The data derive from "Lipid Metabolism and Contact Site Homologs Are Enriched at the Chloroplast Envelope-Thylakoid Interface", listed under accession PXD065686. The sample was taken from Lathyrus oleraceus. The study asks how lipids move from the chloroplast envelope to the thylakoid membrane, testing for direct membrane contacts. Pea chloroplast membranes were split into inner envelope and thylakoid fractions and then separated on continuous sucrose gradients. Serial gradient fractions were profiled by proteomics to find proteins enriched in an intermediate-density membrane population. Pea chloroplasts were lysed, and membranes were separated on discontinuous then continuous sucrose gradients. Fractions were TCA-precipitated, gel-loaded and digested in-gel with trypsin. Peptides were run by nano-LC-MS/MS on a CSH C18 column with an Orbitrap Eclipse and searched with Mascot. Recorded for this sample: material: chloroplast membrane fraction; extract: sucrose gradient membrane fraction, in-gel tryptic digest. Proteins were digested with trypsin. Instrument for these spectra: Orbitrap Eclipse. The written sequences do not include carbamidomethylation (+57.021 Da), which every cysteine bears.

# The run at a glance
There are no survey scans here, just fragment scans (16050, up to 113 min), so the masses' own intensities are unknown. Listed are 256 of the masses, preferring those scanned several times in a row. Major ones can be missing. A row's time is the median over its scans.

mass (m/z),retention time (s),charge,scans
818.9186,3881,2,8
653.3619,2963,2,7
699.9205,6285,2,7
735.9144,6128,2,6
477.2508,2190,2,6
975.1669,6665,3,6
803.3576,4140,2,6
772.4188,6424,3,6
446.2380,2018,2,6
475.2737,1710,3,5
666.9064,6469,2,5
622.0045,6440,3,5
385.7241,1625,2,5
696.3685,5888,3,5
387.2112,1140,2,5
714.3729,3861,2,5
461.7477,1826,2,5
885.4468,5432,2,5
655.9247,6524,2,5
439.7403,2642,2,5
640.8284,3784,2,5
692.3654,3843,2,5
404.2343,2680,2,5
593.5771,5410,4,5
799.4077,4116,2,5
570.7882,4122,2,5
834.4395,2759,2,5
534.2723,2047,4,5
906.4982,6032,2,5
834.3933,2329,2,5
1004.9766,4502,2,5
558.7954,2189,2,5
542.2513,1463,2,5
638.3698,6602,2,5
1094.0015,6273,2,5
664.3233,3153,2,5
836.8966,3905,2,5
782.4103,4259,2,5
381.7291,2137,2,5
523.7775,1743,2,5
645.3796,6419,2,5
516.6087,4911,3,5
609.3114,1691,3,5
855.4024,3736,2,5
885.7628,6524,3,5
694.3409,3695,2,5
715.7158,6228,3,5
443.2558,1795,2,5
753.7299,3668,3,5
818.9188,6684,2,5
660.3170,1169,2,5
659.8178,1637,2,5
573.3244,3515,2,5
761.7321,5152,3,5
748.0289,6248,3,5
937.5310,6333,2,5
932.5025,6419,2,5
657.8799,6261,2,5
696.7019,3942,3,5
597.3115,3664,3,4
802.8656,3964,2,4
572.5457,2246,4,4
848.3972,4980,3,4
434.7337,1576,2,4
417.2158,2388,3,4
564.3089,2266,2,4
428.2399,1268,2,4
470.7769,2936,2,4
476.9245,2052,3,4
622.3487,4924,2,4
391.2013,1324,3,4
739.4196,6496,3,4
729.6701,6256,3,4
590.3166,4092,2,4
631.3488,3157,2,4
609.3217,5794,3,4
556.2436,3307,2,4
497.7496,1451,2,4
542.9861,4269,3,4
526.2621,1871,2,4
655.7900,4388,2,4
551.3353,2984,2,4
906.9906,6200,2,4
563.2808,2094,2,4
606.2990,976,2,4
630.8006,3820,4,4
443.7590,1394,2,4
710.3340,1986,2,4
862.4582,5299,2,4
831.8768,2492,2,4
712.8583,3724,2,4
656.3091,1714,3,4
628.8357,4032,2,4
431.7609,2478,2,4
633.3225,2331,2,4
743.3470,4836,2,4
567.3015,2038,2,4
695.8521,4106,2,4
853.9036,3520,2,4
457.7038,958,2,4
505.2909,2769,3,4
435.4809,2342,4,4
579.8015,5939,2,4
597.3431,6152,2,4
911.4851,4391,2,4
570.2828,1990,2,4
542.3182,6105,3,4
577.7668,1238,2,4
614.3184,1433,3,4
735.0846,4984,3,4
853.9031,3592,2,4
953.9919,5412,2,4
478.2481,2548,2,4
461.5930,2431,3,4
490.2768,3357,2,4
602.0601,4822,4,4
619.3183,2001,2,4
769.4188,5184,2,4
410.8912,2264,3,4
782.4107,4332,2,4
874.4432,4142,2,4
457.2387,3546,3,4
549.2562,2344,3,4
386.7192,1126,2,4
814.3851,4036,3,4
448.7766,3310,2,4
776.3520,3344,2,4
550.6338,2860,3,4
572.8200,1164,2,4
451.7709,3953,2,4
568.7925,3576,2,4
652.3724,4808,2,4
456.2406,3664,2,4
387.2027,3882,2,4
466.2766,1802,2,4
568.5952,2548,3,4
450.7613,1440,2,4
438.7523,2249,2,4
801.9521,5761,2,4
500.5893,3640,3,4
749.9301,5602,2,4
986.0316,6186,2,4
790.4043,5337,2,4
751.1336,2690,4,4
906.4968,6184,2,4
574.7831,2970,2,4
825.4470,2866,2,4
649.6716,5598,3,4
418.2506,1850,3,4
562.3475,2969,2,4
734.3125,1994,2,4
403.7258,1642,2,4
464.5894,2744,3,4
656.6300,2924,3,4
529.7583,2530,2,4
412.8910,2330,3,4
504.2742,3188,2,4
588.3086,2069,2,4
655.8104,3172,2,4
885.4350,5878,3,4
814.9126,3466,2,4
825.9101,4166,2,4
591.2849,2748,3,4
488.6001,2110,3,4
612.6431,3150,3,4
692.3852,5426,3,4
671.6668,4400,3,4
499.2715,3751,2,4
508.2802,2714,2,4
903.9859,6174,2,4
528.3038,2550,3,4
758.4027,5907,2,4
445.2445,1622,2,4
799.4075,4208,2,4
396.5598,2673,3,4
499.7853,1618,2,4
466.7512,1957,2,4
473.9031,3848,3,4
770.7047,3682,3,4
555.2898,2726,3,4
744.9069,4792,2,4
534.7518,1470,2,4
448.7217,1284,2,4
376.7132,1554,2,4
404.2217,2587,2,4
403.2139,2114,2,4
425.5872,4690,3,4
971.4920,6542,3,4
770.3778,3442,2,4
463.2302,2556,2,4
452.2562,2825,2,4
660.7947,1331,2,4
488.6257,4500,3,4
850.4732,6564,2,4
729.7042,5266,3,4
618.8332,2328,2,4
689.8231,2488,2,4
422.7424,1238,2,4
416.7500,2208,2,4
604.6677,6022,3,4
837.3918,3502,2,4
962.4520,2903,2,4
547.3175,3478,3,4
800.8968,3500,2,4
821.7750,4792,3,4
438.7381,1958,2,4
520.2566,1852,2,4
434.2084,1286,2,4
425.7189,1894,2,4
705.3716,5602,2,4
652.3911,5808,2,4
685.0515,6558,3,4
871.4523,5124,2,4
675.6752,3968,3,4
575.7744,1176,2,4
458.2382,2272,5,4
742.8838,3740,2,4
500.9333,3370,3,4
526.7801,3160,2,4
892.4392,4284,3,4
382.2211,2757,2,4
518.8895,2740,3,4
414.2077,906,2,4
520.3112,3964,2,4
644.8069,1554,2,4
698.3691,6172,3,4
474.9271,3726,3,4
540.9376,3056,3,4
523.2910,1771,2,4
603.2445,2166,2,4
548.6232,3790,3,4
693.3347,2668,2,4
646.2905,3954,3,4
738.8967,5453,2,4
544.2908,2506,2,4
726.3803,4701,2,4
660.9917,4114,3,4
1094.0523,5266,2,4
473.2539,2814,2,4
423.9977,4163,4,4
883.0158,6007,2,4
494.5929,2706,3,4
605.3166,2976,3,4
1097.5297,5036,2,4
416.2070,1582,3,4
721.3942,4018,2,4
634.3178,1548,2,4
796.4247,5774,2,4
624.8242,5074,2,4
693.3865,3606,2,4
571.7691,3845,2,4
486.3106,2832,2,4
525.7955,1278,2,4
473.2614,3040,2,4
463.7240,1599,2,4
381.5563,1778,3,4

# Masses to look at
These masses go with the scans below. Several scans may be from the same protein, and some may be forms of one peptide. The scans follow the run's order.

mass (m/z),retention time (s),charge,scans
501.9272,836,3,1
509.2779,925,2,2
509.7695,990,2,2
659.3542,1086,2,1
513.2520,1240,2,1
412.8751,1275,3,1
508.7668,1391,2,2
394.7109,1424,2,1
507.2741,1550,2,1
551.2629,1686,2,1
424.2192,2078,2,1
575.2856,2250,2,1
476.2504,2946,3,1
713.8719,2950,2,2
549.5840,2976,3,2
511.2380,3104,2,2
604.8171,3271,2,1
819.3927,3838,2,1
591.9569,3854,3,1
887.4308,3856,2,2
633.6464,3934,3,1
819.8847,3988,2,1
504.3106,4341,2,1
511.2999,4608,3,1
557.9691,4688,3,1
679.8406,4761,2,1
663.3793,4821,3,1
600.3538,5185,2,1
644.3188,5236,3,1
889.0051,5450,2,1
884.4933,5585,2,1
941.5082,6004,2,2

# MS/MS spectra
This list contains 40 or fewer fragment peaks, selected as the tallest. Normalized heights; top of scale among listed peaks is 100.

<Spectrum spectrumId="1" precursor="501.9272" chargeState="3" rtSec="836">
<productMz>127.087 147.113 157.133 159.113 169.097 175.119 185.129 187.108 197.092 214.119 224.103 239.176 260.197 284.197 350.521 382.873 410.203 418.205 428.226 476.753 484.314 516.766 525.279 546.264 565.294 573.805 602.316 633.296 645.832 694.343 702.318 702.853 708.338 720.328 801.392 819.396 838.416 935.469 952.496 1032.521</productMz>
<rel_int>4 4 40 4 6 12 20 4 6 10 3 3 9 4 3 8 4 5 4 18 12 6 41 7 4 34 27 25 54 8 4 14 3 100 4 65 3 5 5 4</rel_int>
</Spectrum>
Best hit: VNSGPPPPPRENSR
ID confidence: very strong, 99%
From: RNA-binding protein cp29b (KIW84_061957, A0A9D4W3X4)
Peak annotations: 175.119 [y1], 428.226 [y7++], 952.496 [y8], 476.753 [y8++], 525.279 [y9++], 573.805 [y10++], 602.316 [y11++], 645.832 [y12++], 702.853 [y13++], 214.119 [b2], 838.416 [y7-NH3], 935.469 [y8-NH3], 1032.521 [y9-NH3], 516.766 [y9-NH3++], 565.294 [y10-NH3++], 694.343 [y13-NH3++], 197.092 [b2-NH3]

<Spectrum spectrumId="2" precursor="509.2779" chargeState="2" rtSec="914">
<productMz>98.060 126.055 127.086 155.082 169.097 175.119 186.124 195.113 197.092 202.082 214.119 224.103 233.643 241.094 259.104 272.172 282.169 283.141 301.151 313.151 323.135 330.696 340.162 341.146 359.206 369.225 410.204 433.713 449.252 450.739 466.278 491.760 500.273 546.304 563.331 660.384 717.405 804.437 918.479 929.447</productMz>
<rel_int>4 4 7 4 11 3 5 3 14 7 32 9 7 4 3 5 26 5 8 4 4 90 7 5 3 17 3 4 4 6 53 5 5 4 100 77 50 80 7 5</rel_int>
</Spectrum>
Against scan 1, this peptide measures about 486.22 Da lighter. Shared peaks include scan 1's b2 and y1. Shifted by that mass, divided by the ion's charge: scan 1's y8 to 466.278 (y4 here), y9++ to 282.169 (y5++ here), y10++ to 330.696 (y6++ here), y11++ to 359.206 (y7++ here).
Best hit: VNSGPPPPPR
ID confidence: very strong, 99%
From: RNA-binding protein cp29b (KIW84_061957, A0A9D4W3X4)
Peak annotations: 175.119 [y1], 272.172 [y2], 369.225 [y3], 466.278 [y4], 563.331 [y5], 282.169 [y5++], 660.384 [y6], 330.696 [y6++], 717.405 [y7], 359.206 [y7++], 804.437 [y8], 918.479 [y9], 214.119 [b2], 301.151 [b3], 449.252 [y4-NH3], 546.304 [y5-NH3], 450.739 [y9-H2O++], 197.092 [b2-NH3], 283.141 [b3-H2O], 340.162 [b4-H2O], 341.146 [b4-NH3], 186.124 [a2], 500.273 [p-H2O++], 127.086 [internal GP-CO], 155.082 [internal GP], 195.113 [internal PP], 202.082 [internal NS], 241.094 [internal NSG-H2O], 259.104 [internal NSG]

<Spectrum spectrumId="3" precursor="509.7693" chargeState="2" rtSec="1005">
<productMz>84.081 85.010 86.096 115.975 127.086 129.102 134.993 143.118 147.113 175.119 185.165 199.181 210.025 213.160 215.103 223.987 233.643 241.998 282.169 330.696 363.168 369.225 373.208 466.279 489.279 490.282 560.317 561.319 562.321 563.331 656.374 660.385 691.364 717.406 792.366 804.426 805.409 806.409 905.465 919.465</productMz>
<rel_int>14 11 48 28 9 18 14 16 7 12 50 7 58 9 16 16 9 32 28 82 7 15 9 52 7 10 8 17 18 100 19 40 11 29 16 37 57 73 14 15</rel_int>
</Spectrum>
Compared with scan 2, this peptide measures about 0.98 Da heavier. Shared peaks include that scan's y1, y3, y4, y5, y5++, y6, y6++ and y7. Moved by the same mass: scan 2's b2 to 215.103, y9 to 919.465.
Best hit: VN[Deamidated]SGPPPPPR
ID confidence: very strong, 99%
From: RNA-binding protein cp29b (KIW84_061957, A0A9D4W3X4)
Peak annotations: 175.119 [y1], 369.225 [y3], 466.279 [y4], 563.331 [y5], 282.169 [y5++], 660.385 [y6], 330.696 [y6++], 717.406 [y7], 919.465 [y9], 215.103 [b2]

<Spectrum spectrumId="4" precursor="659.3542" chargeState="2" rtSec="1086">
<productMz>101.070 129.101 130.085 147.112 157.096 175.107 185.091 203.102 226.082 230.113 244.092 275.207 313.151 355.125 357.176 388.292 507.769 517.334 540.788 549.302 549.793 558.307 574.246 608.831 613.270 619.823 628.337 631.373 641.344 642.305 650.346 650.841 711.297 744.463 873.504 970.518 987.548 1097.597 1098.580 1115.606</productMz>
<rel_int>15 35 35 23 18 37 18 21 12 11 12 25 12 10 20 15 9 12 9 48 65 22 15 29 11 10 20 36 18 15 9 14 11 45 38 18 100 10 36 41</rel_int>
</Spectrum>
Best hit: TTQNEINELKK
ID confidence: very strong, 99%
From: Uncharacterized protein (KIW84_030090, A0A9D5AYX4)
Peak annotations: 147.112 [y1], 275.207 [y2], 388.292 [y3], 517.334 [y4], 631.373 [y5], 744.463 [y6], 873.504 [y7], 987.548 [y8], 1115.606 [y9], 558.307 [y9++], 608.831 [y10++], 203.102 [b2], 574.246 [b5], 129.101 [y1-H2O], 130.085 [y1-NH3], 970.518 [y8-NH3], 1097.597 [y9-H2O], 1098.580 [y9-NH3], 549.302 [y9-H2O++], 549.793 [y9-NH3++], 185.091 [b2-H2O], 313.151 [b3-H2O], 175.107 [a2], 650.346 [p-H2O++], 650.841 [p-NH3++], 226.082 [internal NE-H2O], 230.113 [internal TQ], 244.092 [internal NE], 357.176 [internal NEI], 101.070 [immonium Q]

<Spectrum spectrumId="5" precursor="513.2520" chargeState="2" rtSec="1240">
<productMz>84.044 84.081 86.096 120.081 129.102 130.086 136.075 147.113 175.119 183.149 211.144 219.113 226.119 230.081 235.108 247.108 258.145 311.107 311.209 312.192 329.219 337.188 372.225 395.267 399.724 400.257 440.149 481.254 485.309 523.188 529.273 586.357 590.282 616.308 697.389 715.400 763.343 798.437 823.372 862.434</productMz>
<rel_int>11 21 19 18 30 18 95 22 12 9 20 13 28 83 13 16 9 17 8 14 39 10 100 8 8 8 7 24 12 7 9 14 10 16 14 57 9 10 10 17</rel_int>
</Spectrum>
Best hit: YM[Oxidation]ETLPQK
ID confidence: very strong, 99%
From: Adenylosuccinate synthetase, chloroplastic (PURA, A0A9D5AYP6)
Peak annotations: 147.113 [y1], 372.225 [y3], 485.309 [y4], 586.357 [y5], 715.400 [y6], 862.434 [y7], 311.107 [b2], 440.149 [b3], 129.102 [y1-H2O], 130.086 [y1-NH3], 258.145 [y2-NH3], 697.389 [y6-H2O], 798.437 [y7-CH4SO], 247.108 [b2-CH4SO], 523.188 [b4-H2O], 590.282 [b5-CH4SO], 481.254 [p-CH4SO++], 183.149 [internal LP-CO], 211.144 [internal LP], 226.119 [internal PQ], 312.192 [internal TLP], 84.044 [immonium E-H2O], 84.081 [immonium K-NH3], 86.096 [immonium L/I], 136.075 [immonium Y]

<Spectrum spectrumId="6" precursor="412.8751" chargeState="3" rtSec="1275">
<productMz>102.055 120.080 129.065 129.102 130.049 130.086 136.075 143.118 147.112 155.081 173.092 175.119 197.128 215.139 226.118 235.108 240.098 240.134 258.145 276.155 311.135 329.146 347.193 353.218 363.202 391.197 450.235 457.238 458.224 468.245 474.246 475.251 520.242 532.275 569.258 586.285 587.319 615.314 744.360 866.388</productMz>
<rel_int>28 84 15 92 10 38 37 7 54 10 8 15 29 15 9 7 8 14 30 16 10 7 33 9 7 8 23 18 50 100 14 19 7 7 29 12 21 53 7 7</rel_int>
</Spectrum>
Best hit: EIKDFEQAEK
ID confidence: very strong, 99%
From: Pentatricopeptide repeat-containing protein (KIW84_014756, A0A9D5BNI2)
Peak annotations: 147.112 [y1], 276.155 [y2], 347.193 [y3], 475.251 [y4], 866.388 [y7], 129.102 [y1-H2O], 130.086 [y1-NH3], 258.145 [y2-H2O], 457.238 [y4-H2O], 458.224 [y4-NH3], 586.285 [y5-H2O], 353.218 [b3-H2O], 468.245 [b4-H2O], 615.314 [b5-H2O], 744.360 [b6-H2O], 102.055 [a1], 215.139 [a2], 311.135 [internal EQA-H2O], 329.146 [internal EQA], 391.197 [internal KDF], 520.242 [internal KDFE], 120.080 [immonium F]

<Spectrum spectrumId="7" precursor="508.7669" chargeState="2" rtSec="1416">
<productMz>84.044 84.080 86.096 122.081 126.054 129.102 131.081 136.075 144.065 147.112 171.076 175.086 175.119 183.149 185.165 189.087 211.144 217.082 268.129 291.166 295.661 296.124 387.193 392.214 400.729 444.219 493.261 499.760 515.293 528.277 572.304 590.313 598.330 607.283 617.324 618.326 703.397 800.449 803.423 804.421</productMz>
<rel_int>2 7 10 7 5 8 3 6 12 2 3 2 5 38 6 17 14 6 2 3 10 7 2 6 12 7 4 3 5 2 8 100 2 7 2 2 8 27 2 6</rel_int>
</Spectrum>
Best hit: DTPLPTTSGK
ID confidence: very strong, 99%
From: RNase III domain-containing protein (KIW84_058077, A0A9D4X562)
Peak annotations: 147.112 [y1], 291.166 [y3], 392.214 [y4], 493.261 [y5], 590.313 [y6], 295.661 [y6++], 703.397 [y7], 800.449 [y8], 400.729 [y8++], 217.082 [b2], 129.102 [y1-H2O], 572.304 [y6-H2O], 296.124 [b3-H2O], 189.087 [a2], 499.760 [p-H2O++], 183.149 [internal PL-CO], 211.144 [internal PL], 84.080 [immonium K-NH3], 86.096 [immonium L/I]

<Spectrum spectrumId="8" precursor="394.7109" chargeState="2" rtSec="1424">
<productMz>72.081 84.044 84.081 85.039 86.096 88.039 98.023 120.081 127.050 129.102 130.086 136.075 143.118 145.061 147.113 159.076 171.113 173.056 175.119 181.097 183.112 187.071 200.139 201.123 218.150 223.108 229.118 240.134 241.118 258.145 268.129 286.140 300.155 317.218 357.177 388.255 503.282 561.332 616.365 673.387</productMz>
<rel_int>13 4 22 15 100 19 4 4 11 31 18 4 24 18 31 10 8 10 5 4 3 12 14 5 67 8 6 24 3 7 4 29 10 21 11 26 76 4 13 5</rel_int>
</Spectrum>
Best hit: LDGGLDAK
ID confidence: moderate, 65%
Could also be: DGINEIK - very weak, 15%
From: PWI domain-containing protein (KIW84_075687, A0A9D4VVZ1), if the peptide is right
Peak annotations (first sequence): 147.113 [y1], 218.150 [y2], 503.282 [y5], 229.118 [b2], 286.140 [b3], 129.102 [y1-H2O], 130.086 [y1-NH3], 200.139 [y2-H2O], 268.129 [b3-H2O], 201.123 [a2], 258.145 [a3], 143.118 [internal GL-CO], 145.061 [internal DG-CO], 159.076 [internal DA-CO], 171.113 [internal GL], 173.056 [internal DG], 187.071 [internal DA], 300.155 [internal LDA], 357.177 [internal GLDA], 84.081 [immonium K-NH3], 86.096 [immonium L/I], 88.039 [immonium D]

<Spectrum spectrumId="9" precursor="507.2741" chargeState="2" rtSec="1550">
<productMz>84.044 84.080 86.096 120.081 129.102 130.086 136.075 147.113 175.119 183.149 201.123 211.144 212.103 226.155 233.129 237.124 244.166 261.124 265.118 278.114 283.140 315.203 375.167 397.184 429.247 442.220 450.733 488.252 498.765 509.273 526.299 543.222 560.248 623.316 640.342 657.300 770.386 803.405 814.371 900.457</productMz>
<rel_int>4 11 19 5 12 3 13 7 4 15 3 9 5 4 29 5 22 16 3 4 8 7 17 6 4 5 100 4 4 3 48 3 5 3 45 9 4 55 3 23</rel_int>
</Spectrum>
Best hit: LPYNPNAPK
ID confidence: very strong, 99%
From: RNase III domain-containing protein (KIW84_058077, A0A9D4X562)
Peak annotations: 147.113 [y1], 244.166 [y2], 315.203 [y3], 429.247 [y4], 526.299 [y5], 640.342 [y6], 803.405 [y7], 900.457 [y8], 450.733 [y8++], 211.144 [b2], 488.252 [b4], 770.386 [b7], 129.102 [y1-H2O], 130.086 [y1-NH3], 226.155 [y2-H2O], 509.273 [y5-NH3], 623.316 [y6-NH3], 442.220 [y8-NH3++], 183.149 [a2], 498.765 [p-NH3++], 212.103 [internal NP], 233.129 [internal PY-CO], 261.124 [internal PY], 278.114 [internal YN], 283.140 [internal PNA], 375.167 [internal PYN], 397.184 [internal NPNA], 657.300 [internal PYNPNA], 84.080 [immonium K-NH3], 86.096 [immonium L/I], 136.075 [immonium Y]

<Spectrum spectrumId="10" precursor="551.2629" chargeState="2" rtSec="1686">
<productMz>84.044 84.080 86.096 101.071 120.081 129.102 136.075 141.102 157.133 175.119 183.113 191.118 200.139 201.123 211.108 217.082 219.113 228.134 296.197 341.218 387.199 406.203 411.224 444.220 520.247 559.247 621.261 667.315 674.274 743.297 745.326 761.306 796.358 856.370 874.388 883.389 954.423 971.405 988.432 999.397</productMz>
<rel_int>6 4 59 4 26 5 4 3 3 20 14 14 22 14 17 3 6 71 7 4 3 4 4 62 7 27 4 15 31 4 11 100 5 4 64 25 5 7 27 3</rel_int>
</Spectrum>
Best hit: INISDDGPDR
ID confidence: very strong, 99%
From: ACT domain-containing protein ACR (KIW84_076940, A0A9D5A1T8)
Peak annotations: 175.119 [y1], 387.199 [y3], 444.220 [y4], 559.247 [y5], 674.274 [y6], 761.306 [y7], 874.388 [y8], 988.432 [y9], 228.134 [b2], 341.218 [b3], 743.297 [y7-H2O], 971.405 [y9-NH3], 211.108 [b2-NH3], 411.224 [b4-NH3], 200.139 [a2], 183.113 [internal IS-H2O], 201.123 [internal IS], 86.096 [immonium L/I]

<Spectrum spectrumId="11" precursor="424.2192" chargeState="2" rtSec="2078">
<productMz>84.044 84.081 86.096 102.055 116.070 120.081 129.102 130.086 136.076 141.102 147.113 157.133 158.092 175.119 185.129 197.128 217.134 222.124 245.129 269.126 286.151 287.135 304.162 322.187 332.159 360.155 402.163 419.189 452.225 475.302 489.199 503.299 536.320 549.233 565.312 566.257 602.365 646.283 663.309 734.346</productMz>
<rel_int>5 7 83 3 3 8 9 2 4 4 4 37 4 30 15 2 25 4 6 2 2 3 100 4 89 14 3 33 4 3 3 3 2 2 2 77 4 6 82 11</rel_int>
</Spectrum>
Best hit: IAPFDER
ID confidence: very strong, 99%
From: DNA-directed RNA polymerase subunit beta (rpoB, D5MAK7)
Peak annotations: 175.119 [y1], 304.162 [y2], 419.189 [y3], 566.257 [y4], 663.309 [y5], 332.159 [y5++], 734.346 [y6], 185.129 [b2], 158.092 [y1-NH3], 286.151 [y2-H2O], 287.135 [y2-NH3], 402.163 [y3-NH3], 549.233 [y4-NH3], 646.283 [y5-NH3], 157.133 [a2], 217.134 [internal PF-CO], 245.129 [internal PF], 360.155 [internal PFD], 489.199 [internal PFDE], 84.044 [immonium E-H2O], 86.096 [immonium L/I], 102.055 [immonium E], 120.081 [immonium F]

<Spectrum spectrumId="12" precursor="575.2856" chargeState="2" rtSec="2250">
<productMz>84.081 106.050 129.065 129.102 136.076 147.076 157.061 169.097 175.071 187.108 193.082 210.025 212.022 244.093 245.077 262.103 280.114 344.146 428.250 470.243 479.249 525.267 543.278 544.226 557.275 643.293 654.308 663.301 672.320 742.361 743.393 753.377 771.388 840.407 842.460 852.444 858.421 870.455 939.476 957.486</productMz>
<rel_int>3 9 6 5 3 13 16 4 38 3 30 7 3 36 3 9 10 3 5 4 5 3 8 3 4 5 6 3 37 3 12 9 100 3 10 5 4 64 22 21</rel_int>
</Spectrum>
Best hit: KGLEDEVVSSS
ID confidence: very strong, 99%
From: Protein MITOFERRINLIKE 1 (KIW84_012746, A0A9D5BIA6)
Peak annotations: 106.050 [y1], 193.082 [y2], 280.114 [y3], 428.250 [b4], 543.278 [b5], 672.320 [b6], 771.388 [b7], 870.455 [b8], 957.486 [b9], 479.249 [b9++], 175.071 [y2-H2O], 262.103 [y3-H2O], 169.097 [b2-NH3], 525.267 [b5-H2O], 654.308 [b6-H2O], 753.377 [b7-H2O], 852.444 [b8-H2O], 939.476 [b9-H2O], 470.243 [b9-H2O++], 743.393 [a7], 842.460 [a8], 187.108 [internal VS], 245.077 [internal ED], 344.146 [internal DEV], 84.081 [immonium K-NH3]

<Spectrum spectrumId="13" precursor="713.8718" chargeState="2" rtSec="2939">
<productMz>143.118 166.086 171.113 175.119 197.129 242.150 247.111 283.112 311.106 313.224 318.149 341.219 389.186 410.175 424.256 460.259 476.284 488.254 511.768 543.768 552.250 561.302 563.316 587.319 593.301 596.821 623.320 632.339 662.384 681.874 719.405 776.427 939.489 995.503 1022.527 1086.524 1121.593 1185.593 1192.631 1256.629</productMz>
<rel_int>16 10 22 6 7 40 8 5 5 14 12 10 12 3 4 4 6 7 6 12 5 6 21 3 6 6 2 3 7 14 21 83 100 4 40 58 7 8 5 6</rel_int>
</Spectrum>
Best hit: VAAVM[Oxidation]YGGVSSTIR
ID confidence: very strong, 99%
From: Protein MITOFERRINLIKE 1 (KIW84_012746, A0A9D5BIA6)
Peak annotations: 175.119 [y1], 476.284 [y4], 563.316 [y5], 662.384 [y6], 719.405 [y7], 776.427 [y8], 939.489 [y9], 1086.524 [y10], 543.768 [y10++], 1185.593 [y11], 593.301 [y11++], 1256.629 [y12], 171.113 [b2], 242.150 [b3], 341.219 [b4], 488.254 [b5], 1022.527 [y10-CH4SO], 511.768 [y10-CH4SO++], 1121.593 [y11-CH4SO], 561.302 [y11-CH4SO++], 1192.631 [y12-CH4SO], 424.256 [b5-CH4SO], 587.319 [b6-CH4SO], 143.118 [a2], 313.224 [a4], 460.259 [a5], 681.874 [p-CH4SO++], 247.111 [internal VM[Oxidation]], 283.112 [internal M[Oxidation]Y-CO], 311.106 [internal M[Oxidation]Y], 318.149 [internal AVM[Oxidation]], 389.186 [internal AAVM[Oxidation]], 410.175 [internal VM[Oxidation]Y]

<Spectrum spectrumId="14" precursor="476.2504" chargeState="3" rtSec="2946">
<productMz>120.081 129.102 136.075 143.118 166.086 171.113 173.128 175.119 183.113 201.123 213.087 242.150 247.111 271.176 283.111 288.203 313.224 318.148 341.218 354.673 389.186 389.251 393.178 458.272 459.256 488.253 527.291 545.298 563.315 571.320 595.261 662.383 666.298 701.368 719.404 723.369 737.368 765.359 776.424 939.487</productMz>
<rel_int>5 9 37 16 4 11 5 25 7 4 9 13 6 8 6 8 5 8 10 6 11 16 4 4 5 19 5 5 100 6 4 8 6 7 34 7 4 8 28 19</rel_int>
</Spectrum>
The same neutral mass as scan 13, in a different charge state and at about the same time. The peaks in common include that scan's b4, b5, y1, y5, y6, y7, y8 and y9.
Best hit: VAAVM[Oxidation]YGGVSSTIR
ID confidence: very strong, 99%
From: Protein MITOFERRINLIKE 1 (KIW84_012746, A0A9D5BIA6)
Peak annotations: 175.119 [y1], 288.203 [y2], 389.251 [y3], 563.315 [y5], 662.383 [y6], 719.404 [y7], 776.424 [y8], 939.487 [y9], 171.113 [b2], 242.150 [b3], 341.218 [b4], 488.253 [b5], 765.359 [b8], 271.176 [y2-NH3], 458.272 [y4-H2O], 459.256 [y4-NH3], 545.298 [y5-H2O], 143.118 [a2], 313.224 [a4], 737.368 [a8], 247.111 [internal VM[Oxidation]], 318.148 [internal AVM[Oxidation]], 389.186 [internal AAVM[Oxidation]], 136.075 [immonium Y]

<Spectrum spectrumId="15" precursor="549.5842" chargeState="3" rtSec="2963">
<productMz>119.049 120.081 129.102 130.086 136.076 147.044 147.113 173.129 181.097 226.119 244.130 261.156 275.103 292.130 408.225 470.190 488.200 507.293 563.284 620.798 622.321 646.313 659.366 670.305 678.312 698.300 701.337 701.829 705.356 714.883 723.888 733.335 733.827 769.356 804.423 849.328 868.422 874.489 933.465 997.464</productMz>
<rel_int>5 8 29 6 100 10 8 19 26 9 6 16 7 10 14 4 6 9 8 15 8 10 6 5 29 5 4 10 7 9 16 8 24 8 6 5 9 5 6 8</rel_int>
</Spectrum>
Best hit: none found

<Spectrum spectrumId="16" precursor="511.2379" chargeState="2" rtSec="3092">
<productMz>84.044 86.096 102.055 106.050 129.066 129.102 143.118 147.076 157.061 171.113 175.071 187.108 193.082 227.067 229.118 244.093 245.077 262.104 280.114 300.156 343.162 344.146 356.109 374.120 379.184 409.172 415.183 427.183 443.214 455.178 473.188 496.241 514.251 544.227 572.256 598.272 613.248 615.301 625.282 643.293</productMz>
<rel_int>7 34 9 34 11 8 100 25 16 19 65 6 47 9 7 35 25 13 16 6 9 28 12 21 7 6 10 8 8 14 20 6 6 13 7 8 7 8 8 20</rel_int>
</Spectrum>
Relative to scan 12, the neutral mass is about 128.10 Da lighter. Shared peaks include scan 12's y1, y2 and y3. Shifted by that mass: that scan's b4 to 300.156 (b3 here), b5 to 415.183 (b4 here), b6 to 544.227 (b5 here), b7 to 643.293 (b6 here).
Best hit: GLEDEVVSSS
ID confidence: very strong, 99%
From: Protein MITOFERRINLIKE 1 (KIW84_012746, A0A9D5BIA6)
Peak annotations: 106.050 [y1], 193.082 [y2], 280.114 [y3], 379.184 [y4], 171.113 [b2], 300.156 [b3], 415.183 [b4], 544.227 [b5], 643.293 [b6], 175.071 [y2-H2O], 262.104 [y3-H2O], 625.282 [b6-H2O], 143.118 [a2], 615.301 [a6], 187.108 [internal VS], 227.067 [internal ED-H2O], 229.118 [internal EV], 245.077 [internal ED], 344.146 [internal DEV], 356.109 [internal EDE-H2O], 374.120 [internal EDE], 443.214 [internal DEVV], 473.188 [internal EDEV], 84.044 [immonium E-H2O], 86.096 [immonium L/I], 102.055 [immonium E]

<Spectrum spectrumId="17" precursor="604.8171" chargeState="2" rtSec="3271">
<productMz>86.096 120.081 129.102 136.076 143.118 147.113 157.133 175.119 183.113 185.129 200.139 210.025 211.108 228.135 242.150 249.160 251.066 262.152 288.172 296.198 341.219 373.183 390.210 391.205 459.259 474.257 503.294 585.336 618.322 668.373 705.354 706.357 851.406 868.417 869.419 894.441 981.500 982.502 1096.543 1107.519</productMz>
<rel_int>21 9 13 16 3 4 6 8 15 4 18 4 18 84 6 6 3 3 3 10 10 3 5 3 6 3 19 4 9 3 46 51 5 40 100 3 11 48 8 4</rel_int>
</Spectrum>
Best hit: LNIYSDIQSR
ID confidence: very strong, 99%
From: Pentatricopeptide repeat-containing protein (KIW84_014756, A0A9D5BNI2)
Peak annotations: 175.119 [y1], 262.152 [y2], 390.210 [y3], 503.294 [y4], 618.322 [y5], 705.354 [y6], 868.417 [y7], 981.500 [y8], 228.135 [b2], 341.219 [b3], 373.183 [y3-NH3], 211.108 [b2-NH3], 200.139 [a2], 242.150 [internal IQ], 86.096 [immonium L/I], 136.076 [immonium Y]

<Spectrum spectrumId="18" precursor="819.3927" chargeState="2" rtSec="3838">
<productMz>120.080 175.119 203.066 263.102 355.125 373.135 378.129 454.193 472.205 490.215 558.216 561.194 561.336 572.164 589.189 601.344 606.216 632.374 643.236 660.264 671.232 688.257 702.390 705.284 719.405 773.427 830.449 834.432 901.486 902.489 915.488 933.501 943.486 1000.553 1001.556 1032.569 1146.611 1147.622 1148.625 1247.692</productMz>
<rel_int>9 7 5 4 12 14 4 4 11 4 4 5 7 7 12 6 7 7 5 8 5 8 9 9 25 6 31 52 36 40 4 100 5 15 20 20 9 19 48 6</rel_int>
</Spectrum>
Best hit: FDDNNVVDSASTVVR
ID confidence: very strong, 99%
From: Nuclear transport factor 2 domain-containing protein (KIW84_035797, A0A9D4Y338)
Peak annotations: 175.119 [y1], 561.336 [y5], 632.374 [y6], 719.405 [y7], 834.432 [y8], 933.501 [y9], 1032.569 [y10], 1146.611 [y11], 263.102 [b2], 378.129 [b3], 606.216 [b5], 705.284 [b6], 915.488 [y9-H2O], 589.189 [b5-NH3], 688.257 [b6-NH3], 120.080 [immonium F]
Probable co-eluting peptide: DSSTVFVAGATGQAGIR, charge 2, m/z 818.92; its peaks: 203.066 [b2], 490.215 [b5], 601.344 [y6], 702.390 [y7], 773.427 [y8], 830.449 [y9], 901.486 [y10], 1000.553 [y11], 1147.622 [y12]

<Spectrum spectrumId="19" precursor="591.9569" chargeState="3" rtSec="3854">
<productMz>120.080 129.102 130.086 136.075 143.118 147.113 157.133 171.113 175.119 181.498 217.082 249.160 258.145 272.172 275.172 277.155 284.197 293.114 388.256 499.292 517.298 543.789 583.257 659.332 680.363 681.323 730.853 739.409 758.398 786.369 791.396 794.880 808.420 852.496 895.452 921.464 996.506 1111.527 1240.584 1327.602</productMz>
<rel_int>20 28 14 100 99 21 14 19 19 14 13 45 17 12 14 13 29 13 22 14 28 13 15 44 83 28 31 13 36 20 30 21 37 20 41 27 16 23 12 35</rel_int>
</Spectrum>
Best hit: GILYSEDTSQYELQK
ID confidence: very strong, 99%
From: Protein DETOXIFICATION (KIW84_074202, A0A9D4ZY97)
Peak annotations: 147.113 [y1], 275.172 [y2], 388.256 [y3], 517.298 [y4], 680.363 [y5], 808.420 [y6], 895.452 [y7], 996.506 [y8], 1111.527 [y9], 1327.602 [y11], 171.113 [b2], 284.197 [b3], 129.102 [y1-H2O], 130.086 [y1-NH3], 258.145 [y2-NH3], 499.292 [y4-H2O], 791.396 [y6-NH3], 143.118 [a2], 217.082 [internal SE], 249.160 [internal LY-CO], 277.155 [internal LY], 293.114 [internal YE], 136.075 [immonium Y]

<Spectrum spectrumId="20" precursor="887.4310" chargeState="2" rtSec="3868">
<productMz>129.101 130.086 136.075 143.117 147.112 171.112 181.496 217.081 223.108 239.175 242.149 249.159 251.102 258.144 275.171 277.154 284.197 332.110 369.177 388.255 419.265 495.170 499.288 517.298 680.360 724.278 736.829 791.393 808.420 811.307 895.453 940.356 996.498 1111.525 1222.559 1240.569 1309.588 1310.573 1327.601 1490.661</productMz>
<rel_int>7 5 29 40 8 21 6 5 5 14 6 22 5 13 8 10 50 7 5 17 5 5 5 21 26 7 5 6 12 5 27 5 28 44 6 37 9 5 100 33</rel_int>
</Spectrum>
Same neutral mass as scan 19, at another charge and at about the same time. Recurring here: scan 19's y3, y4, y5, y6, y7, y8, y9 and y11.
Best hit: GILYSEDTSQYELQK
ID confidence: very strong, 99%
From: Protein DETOXIFICATION (KIW84_074202, A0A9D4ZY97)
Peak annotations: 147.112 [y1], 275.171 [y2], 388.255 [y3], 517.298 [y4], 680.360 [y5], 808.420 [y6], 895.453 [y7], 996.498 [y8], 1111.525 [y9], 1240.569 [y10], 1327.601 [y11], 1490.661 [y12], 171.112 [b2], 284.197 [b3], 129.101 [y1-H2O], 130.086 [y1-NH3], 258.144 [y2-NH3], 499.288 [y4-H2O], 791.393 [y6-NH3], 1222.559 [y10-H2O], 1309.588 [y11-H2O], 1310.573 [y11-NH3], 736.829 [y12-H2O++], 143.117 [a2], 217.081 [internal SE], 223.108 [internal YS-CO], 242.149 [internal LQ], 249.159 [internal LY-CO], 251.102 [internal YS], 277.154 [internal LY], 332.110 [internal SED], 495.170 [internal YSED], 136.075 [immonium Y]

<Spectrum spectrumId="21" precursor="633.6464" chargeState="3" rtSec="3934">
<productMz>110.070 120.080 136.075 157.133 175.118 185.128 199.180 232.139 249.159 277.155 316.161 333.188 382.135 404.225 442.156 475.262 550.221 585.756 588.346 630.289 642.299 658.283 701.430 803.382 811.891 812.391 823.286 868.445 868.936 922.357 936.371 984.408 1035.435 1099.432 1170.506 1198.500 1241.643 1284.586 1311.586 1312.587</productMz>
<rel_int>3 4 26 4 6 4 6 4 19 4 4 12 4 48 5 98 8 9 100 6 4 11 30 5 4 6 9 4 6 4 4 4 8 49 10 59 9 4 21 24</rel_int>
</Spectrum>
Best hit: YLEDHPGGDDVILAATGR
ID confidence: very strong, 99%
From: Cytochrome b5 heme-binding domain-containing protein (KIW84_023866, A0A9D5B8L1)
Peak annotations: 175.118 [y1], 232.139 [y2], 333.188 [y3], 404.225 [y4], 475.262 [y5], 588.346 [y6], 701.430 [y7], 1241.643 [y13], 811.891 [y16++], 277.155 [b2], 658.283 [b5], 984.408 [b9], 1099.432 [b10], 550.221 [b10++], 1198.500 [b11], 1311.586 [b12], 316.161 [y3-NH3], 803.382 [y16-NH3++], 249.159 [a2], 630.289 [a5], 1170.506 [a11], 157.133 [internal LA-CO], 185.128 [internal LA], 382.135 [internal EDH], 442.156 [internal PGGDD], 110.070 [immonium H], 136.075 [immonium Y], 812.391 [y16++ isotope], 1312.587 [b12 isotope]

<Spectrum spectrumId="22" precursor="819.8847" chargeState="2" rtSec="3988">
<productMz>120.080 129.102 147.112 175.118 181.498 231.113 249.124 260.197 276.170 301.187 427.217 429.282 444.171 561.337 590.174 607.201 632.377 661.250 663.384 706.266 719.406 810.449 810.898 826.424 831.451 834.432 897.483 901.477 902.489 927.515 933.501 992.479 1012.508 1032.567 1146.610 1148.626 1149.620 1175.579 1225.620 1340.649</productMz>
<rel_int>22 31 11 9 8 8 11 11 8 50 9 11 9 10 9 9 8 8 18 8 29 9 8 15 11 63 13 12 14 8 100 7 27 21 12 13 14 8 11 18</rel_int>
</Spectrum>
Relative to scan 18, this peptide measures about 0.98 Da heavier. The peaks in common include scan 18's y1, y5, y6, y7, y8, y9, y10 and y11. Shifted by that mass: scan 18's b5 to 607.201, b6 to 706.266.
Best hit: FDDN[Deamidated]NVVDSASTVVR
ID confidence: strong, 85%
From: Nuclear transport factor 2 domain-containing protein (KIW84_035797, A0A9D4Y338)
Peak annotations: 175.118 [y1], 561.337 [y5], 632.377 [y6], 719.406 [y7], 834.432 [y8], 933.501 [y9], 1032.567 [y10], 1146.610 [y11], 607.201 [b5], 706.266 [b6], 590.174 [b5-NH3], 444.171 [internal DN[Deamidated]NV], 120.080 [immonium F]

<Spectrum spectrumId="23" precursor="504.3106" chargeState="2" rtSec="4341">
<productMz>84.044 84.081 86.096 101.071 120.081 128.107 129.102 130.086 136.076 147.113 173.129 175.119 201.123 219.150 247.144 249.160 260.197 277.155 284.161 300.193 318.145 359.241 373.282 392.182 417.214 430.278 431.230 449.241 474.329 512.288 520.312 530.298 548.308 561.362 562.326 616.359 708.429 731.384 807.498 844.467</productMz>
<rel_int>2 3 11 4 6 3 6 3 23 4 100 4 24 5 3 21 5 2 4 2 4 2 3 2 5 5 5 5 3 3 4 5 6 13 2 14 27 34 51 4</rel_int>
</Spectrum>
Best hit: TVVFSTLIK
ID confidence: very strong, 99%
From: Pentatricopeptide repeat-containing protein (KIW84_014756, A0A9D5BNI2)
Peak annotations: 147.113 [y1], 260.197 [y2], 373.282 [y3], 474.329 [y4], 561.362 [y5], 708.429 [y6], 807.498 [y7], 201.123 [b2], 300.193 [b3], 129.102 [y1-H2O], 130.086 [y1-NH3], 173.129 [a2], 219.150 [internal VF-CO], 247.144 [internal VF], 449.241 [internal FSTL], 84.081 [immonium K-NH3], 86.096 [immonium L/I], 120.081 [immonium F]

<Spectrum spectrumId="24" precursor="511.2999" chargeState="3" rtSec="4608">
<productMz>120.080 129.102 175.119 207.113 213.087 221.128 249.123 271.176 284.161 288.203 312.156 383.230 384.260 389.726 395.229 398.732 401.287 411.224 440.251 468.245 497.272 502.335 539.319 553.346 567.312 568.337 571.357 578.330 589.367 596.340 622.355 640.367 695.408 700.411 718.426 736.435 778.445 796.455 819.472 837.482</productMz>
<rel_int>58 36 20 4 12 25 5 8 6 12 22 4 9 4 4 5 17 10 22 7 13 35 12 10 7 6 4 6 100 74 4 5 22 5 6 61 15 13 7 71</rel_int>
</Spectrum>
Best hit: GVKPDVVTFSTLIR
ID confidence: very strong, 99%
From: Pentatricopeptide repeat-containing protein (KIW84_014756, A0A9D5BNI2)
Peak annotations: 175.119 [y1], 288.203 [y2], 401.287 [y3], 502.335 [y4], 589.367 [y5], 736.435 [y6], 837.482 [y7], 497.272 [b5], 596.340 [b6], 695.408 [b7], 796.455 [b8], 398.732 [b8++], 271.176 [y2-NH3], 384.260 [y3-NH3], 571.357 [y5-H2O], 718.426 [y6-H2O], 819.472 [y7-H2O], 567.312 [y10-NH3++], 578.330 [b6-H2O], 778.445 [b8-H2O], 389.726 [b8-H2O++], 129.102 [a2], 213.087 [internal PD], 221.128 [internal TF-CO], 249.123 [internal TF], 312.156 [internal PDV], 411.224 [internal PDVV], 440.251 [internal VKPD], 120.080 [immonium F]

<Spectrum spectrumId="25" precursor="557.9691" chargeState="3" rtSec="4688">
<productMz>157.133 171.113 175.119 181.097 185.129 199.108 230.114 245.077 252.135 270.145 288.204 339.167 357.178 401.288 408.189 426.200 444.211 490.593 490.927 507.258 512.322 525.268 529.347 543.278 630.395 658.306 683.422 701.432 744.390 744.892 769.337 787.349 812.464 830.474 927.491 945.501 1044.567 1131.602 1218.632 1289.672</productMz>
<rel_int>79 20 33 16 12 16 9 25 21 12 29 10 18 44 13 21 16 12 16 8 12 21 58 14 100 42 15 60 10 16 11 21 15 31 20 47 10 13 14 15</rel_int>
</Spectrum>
Best hit: AIPTASSVDEATQILR
ID confidence: very strong, 99%
From: Methyltransferase domain-containing protein (KIW84_073689, A0A9D4VQQ2)
Peak annotations: 175.119 [y1], 288.204 [y2], 401.288 [y3], 529.347 [y4], 630.395 [y5], 701.432 [y6], 830.474 [y7], 945.501 [y8], 1044.567 [y9], 1131.602 [y10], 1218.632 [y11], 1289.672 [y12], 744.390 [y14++], 185.129 [b2], 512.322 [y4-NH3], 683.422 [y6-H2O], 812.464 [y7-H2O], 927.491 [y8-H2O], 157.133 [a2], 171.113 [internal PT-CO], 181.097 [internal PT-H2O], 199.108 [internal PT], 230.114 [internal TQ], 245.077 [internal DE], 252.135 [internal PTA-H2O], 270.145 [internal PTA], 357.178 [internal PTAS], 444.211 [internal PTASS], 543.278 [internal PTASSV], 744.892 [y14++ isotope]

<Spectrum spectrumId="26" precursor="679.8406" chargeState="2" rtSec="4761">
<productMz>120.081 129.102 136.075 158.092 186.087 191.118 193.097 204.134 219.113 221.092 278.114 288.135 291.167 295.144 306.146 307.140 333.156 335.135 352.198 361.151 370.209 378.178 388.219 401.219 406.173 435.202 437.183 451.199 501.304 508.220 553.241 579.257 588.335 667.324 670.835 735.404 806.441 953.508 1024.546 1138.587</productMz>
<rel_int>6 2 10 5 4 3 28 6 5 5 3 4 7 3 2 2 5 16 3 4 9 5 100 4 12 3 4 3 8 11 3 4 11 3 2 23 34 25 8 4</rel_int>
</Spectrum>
Best hit: GYNAFAFSIPSGK
ID confidence: very strong, 99%
From: Protein DETOXIFICATION (KIW84_074202, A0A9D4ZY97)
Peak annotations: 204.134 [y2], 291.167 [y3], 388.219 [y4], 501.304 [y5], 588.335 [y6], 735.404 [y7], 806.441 [y8], 953.508 [y9], 1024.546 [y10], 1138.587 [y11], 221.092 [b2], 335.135 [b3], 406.173 [b4], 553.241 [b5], 129.102 [y1-H2O], 370.209 [y4-H2O], 193.097 [a2], 307.140 [a3], 378.178 [a4], 670.835 [p-H2O++], 158.092 [internal NA-CO], 186.087 [internal NA], 191.118 [internal AF-CO], 219.113 [internal AF], 278.114 [internal YN], 288.135 [internal AFS-H2O], 306.146 [internal AFS], 333.156 [internal NAF], 120.081 [immonium F], 136.075 [immonium Y]

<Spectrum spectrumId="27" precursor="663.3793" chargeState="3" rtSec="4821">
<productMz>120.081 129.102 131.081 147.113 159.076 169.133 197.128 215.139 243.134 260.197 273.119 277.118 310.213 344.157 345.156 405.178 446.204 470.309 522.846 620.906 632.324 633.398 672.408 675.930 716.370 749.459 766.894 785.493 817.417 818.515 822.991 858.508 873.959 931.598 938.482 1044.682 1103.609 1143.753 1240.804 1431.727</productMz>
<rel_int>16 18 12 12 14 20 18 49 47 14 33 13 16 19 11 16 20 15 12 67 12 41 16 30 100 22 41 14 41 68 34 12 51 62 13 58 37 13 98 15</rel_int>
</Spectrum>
Best hit: TGNAFEQPVIIGKPYILK
ID confidence: very strong, 99%
From: DNA-directed RNA polymerase subunit beta (rpoB, D5MAK7)
Peak annotations: 147.113 [y1], 260.197 [y2], 633.398 [y5], 818.515 [y7], 931.598 [y8], 1044.682 [y9], 522.846 [y9++], 1143.753 [y10], 1240.804 [y11], 620.906 [y11++], 749.459 [y13++], 822.991 [y14++], 858.508 [y15++], 159.076 [b2], 273.119 [b3], 344.157 [b4], 129.102 [y1-H2O], 131.081 [a2], 169.133 [internal PV-CO], 197.128 [internal PV], 277.118 [internal FE], 310.213 [internal PVI], 405.178 [internal FEQ], 120.081 [immonium F]

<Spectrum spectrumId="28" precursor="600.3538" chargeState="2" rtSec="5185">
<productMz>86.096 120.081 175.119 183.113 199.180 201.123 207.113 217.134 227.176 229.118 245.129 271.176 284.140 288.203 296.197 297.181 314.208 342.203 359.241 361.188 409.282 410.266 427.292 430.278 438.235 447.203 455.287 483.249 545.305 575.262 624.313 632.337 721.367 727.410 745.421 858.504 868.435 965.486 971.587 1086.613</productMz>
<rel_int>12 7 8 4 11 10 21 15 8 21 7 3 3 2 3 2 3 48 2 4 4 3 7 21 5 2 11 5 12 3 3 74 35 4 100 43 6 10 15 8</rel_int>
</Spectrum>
Best hit: LDLLLSDAALR
ID confidence: very strong, 99%
From: Adenylosuccinate synthetase, chloroplastic (PURA, A0A9D5AYP6)
Peak annotations: 175.119 [y1], 288.203 [y2], 359.241 [y3], 430.278 [y4], 545.305 [y5], 632.337 [y6], 745.421 [y7], 858.504 [y8], 971.587 [y9], 1086.613 [y10], 229.118 [b2], 342.203 [b3], 455.287 [b4], 271.176 [y2-NH3], 727.410 [y7-H2O], 201.123 [a2], 314.208 [a3], 427.292 [a4], 199.180 [internal LL-CO], 227.176 [internal LL], 86.096 [immonium L/I]
Probable co-eluting peptide: SFPFPWYQK, charge 2, m/z 600.30; its peaks: 438.235 [y3], 624.313 [y4], 721.367 [y5], 868.435 [y6], 965.486 [y7]

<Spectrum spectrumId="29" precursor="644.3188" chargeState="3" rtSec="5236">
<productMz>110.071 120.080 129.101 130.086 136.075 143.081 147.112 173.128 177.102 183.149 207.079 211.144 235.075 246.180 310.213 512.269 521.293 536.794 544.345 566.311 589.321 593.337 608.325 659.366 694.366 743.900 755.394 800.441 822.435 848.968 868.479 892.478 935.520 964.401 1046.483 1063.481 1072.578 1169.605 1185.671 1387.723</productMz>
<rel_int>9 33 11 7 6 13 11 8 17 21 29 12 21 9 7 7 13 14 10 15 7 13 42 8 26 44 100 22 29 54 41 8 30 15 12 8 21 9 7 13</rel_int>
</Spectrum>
Best hit: GFENNSLSDVIFSSSTVK
ID confidence: strong, 90%
From: Lycopene beta-cyclase (KIW84_043374, A0A9D4XF07)
Peak annotations: 147.112 [y1], 246.180 [y2], 521.293 [y5], 608.325 [y6], 755.394 [y7], 868.479 [y8], 1169.605 [y11], 964.401 [b9], 129.101 [y1-H2O], 130.086 [y1-NH3], 177.102 [a2], 120.080 [immonium F]

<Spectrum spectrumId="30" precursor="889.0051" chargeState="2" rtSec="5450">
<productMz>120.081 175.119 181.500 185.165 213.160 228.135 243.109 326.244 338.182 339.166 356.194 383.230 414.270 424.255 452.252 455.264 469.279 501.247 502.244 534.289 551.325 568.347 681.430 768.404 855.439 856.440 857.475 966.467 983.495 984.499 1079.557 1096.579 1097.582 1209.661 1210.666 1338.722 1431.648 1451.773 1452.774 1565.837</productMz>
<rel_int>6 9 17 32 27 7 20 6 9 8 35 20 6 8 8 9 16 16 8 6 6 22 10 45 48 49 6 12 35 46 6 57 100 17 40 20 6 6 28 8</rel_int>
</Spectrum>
Best hit: IVINQILQSPGIYYR
ID confidence: very strong, 99%
From: DNA-directed RNA polymerase subunit beta (rpoB, D5MAK7)
Peak annotations: 175.119 [y1], 338.182 [y2], 501.247 [y3], 768.404 [y6], 855.439 [y7], 983.495 [y8], 1096.579 [y9], 1209.661 [y10], 1451.773 [y12], 213.160 [b2], 326.244 [b3], 568.347 [b5], 681.430 [b6], 966.467 [y8-NH3], 1079.557 [y9-NH3], 185.165 [a2], 228.135 [internal IN], 243.109 [internal NQ], 356.194 [internal INQ], 455.264 [internal VINQ], 469.279 [internal INQI], 856.440 [y7 isotope]

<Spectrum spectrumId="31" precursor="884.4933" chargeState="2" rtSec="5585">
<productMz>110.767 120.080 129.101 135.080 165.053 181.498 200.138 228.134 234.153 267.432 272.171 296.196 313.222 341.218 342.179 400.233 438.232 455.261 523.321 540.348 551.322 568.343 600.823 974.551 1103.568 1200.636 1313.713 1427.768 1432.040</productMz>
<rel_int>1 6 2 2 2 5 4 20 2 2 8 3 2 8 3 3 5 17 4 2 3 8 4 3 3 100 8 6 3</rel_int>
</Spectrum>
Best hit: LNINIPENNTFLLPR
ID confidence: very strong, 99%
From: DNA-directed RNA polymerase subunit beta (rpoB, D5MAK7)
Peak annotations: 272.171 [y2], 974.551 [y8], 1200.636 [y10], 600.823 [y10++], 1313.713 [y11], 1427.768 [y12], 228.134 [b2], 341.218 [b3], 455.261 [b4], 568.343 [b5], 438.232 [b4-NH3], 551.322 [b5-NH3], 200.138 [a2], 313.222 [a3], 540.348 [a5], 342.179 [internal NIN], 120.080 [immonium F]

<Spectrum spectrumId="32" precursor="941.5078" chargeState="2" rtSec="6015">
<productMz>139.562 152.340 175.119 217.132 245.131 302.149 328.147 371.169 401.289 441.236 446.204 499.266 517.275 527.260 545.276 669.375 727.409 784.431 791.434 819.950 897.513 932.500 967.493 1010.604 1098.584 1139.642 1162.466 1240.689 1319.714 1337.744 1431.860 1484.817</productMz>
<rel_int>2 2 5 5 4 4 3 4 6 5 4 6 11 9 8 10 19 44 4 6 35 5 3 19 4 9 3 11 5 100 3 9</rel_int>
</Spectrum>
Best hit: VGSGPFPTEILGPGGDLLR
ID confidence: very strong, 99%
From: Adenylosuccinate synthetase, chloroplastic (PURA, A0A9D5AYP6)
Peak annotations: 175.119 [y1], 401.289 [y3], 727.409 [y7], 784.431 [y8], 897.513 [y9], 1010.604 [y10], 1139.642 [y11], 1240.689 [y12], 1337.744 [y13], 669.375 [y13++], 1484.817 [y14], 791.434 [y15++], 819.950 [y16++], 545.276 [b6], 1098.584 [b11], 527.260 [b6-H2O], 967.493 [b10-H2O], 517.275 [a6], 932.500 [p-H2O++], 217.132 [internal PF-CO], 245.131 [internal PF], 302.149 [internal GPF], 441.236 [internal PTEI]

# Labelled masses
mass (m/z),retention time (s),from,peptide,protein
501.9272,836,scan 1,VNSGPPPPPRENSR,RNA-binding protein cp29b (A0A9D4W3X4)
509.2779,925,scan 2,VNSGPPPPPR,RNA-binding protein cp29b (A0A9D4W3X4)
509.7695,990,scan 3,VN[Deamidated]SGPPPPPR,RNA-binding protein cp29b (A0A9D4W3X4)
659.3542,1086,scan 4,TTQNEINELKK,Uncharacterized protein (A0A9D5AYX4)
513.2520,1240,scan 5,YM[Oxidation]ETLPQK,PURA
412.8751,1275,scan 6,EIKDFEQAEK,Pentatricopeptide repeat-containing protein (A0A9D5BNI2)
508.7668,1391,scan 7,DTPLPTTSGK,RNase III domain-containing protein (A0A9D4X562)
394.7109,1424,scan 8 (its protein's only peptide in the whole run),LDGGLDAK (uncertain),"PWI domain-containing protein (A0A9D4VVZ1), if the peptide is right (rests on one peptide)"
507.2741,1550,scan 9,LPYNPNAPK,RNase III domain-containing protein (A0A9D4X562)
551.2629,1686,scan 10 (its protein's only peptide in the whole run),INISDDGPDR,ACT domain-containing protein ACR (A0A9D5A1T8) (rests on one peptide)
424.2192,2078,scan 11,IAPFDER,rpoB
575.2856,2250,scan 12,KGLEDEVVSSS,Protein MITOFERRINLIKE 1 (A0A9D5BIA6)
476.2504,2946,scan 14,VAAVM[Oxidation]YGGVSSTIR,Protein MITOFERRINLIKE 1 (A0A9D5BIA6)
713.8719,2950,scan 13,VAAVM[Oxidation]YGGVSSTIR,Protein MITOFERRINLIKE 1 (A0A9D5BIA6)
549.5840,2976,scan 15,unlabelled,-
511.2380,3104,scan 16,GLEDEVVSSS,Protein MITOFERRINLIKE 1 (A0A9D5BIA6)
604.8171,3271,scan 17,LNIYSDIQSR,Pentatricopeptide repeat-containing protein (A0A9D5BNI2)
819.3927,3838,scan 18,FDDNNVVDSASTVVR,Nuclear transport factor 2 domain-containing protein (A0A9D4Y338)
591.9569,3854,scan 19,GILYSEDTSQYELQK,Protein DETOXIFICATION (A0A9D4ZY97)
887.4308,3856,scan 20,GILYSEDTSQYELQK,Protein DETOXIFICATION (A0A9D4ZY97)
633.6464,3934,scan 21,YLEDHPGGDDVILAATGR,Cytochrome b5 heme-binding domain-containing protein (A0A9D5B8L1)
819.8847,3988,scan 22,FDDN[Deamidated]NVVDSASTVVR,Nuclear transport factor 2 domain-containing protein (A0A9D4Y338)
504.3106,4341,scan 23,TVVFSTLIK,Pentatricopeptide repeat-containing protein (A0A9D5BNI2)
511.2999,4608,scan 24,GVKPDVVTFSTLIR,Pentatricopeptide repeat-containing protein (A0A9D5BNI2)
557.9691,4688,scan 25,AIPTASSVDEATQILR,Methyltransferase domain-containing protein (A0A9D4VQQ2)
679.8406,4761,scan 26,GYNAFAFSIPSGK,Protein DETOXIFICATION (A0A9D4ZY97)
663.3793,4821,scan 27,TGNAFEQPVIIGKPYILK,rpoB
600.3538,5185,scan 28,LDLLLSDAALR,PURA
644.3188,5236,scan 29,GFENNSLSDVIFSSSTVK,Lycopene beta-cyclase (A0A9D4XF07)
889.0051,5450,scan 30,IVINQILQSPGIYYR,rpoB
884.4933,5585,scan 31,LNINIPENNTFLLPR,rpoB
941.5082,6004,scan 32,VGSGPFPTEILGPGGDLLR,PURA

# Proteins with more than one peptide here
- Scans 1, 2 and 3: 2 peptides of RNA-binding protein cp29b (KIW84_061957, A0A9D4W3X4). These scans cover residues 156-169 of its 339 residues.
- Scans 5, 28 and 32: 3 peptides of Adenylosuccinate synthetase, chloroplastic (PURA, A0A9D5AYP6). These scans cover residues 215-233 and 334-352 of its 486 residues.
- Scans 6, 17, 23 and 24: 4 peptides of Pentatricopeptide repeat-containing protein (KIW84_014756, A0A9D5BNI2). These scans cover residues 158-167, 176-189, 251-259 and 557-566 of its 674 residues.
- Scans 7 and 9: 2 peptides of RNase III domain-containing protein (KIW84_058077, A0A9D4X562). These scans cover residues 32-40 and 77-86 of its 253 residues.
- Scans 11, 27, 30 and 31: 4 peptides of DNA-directed RNA polymerase subunit beta (rpoB, D5MAK7). These scans cover residues 121-135, 270-284, 884-890 and 932-949 of its 1070 residues.
- Scans 12, 13, 14 and 16: 3 peptides of Protein MITOFERRINLIKE 1 (KIW84_012746, A0A9D5BIA6). These scans cover residues 305-318 and 366-376 of its 376 residues.
- Scans 19, 20 and 26: 2 peptides of Protein DETOXIFICATION (KIW84_074202, A0A9D4ZY97). These scans cover residues 310-322 and 528-542 of its 546 residues.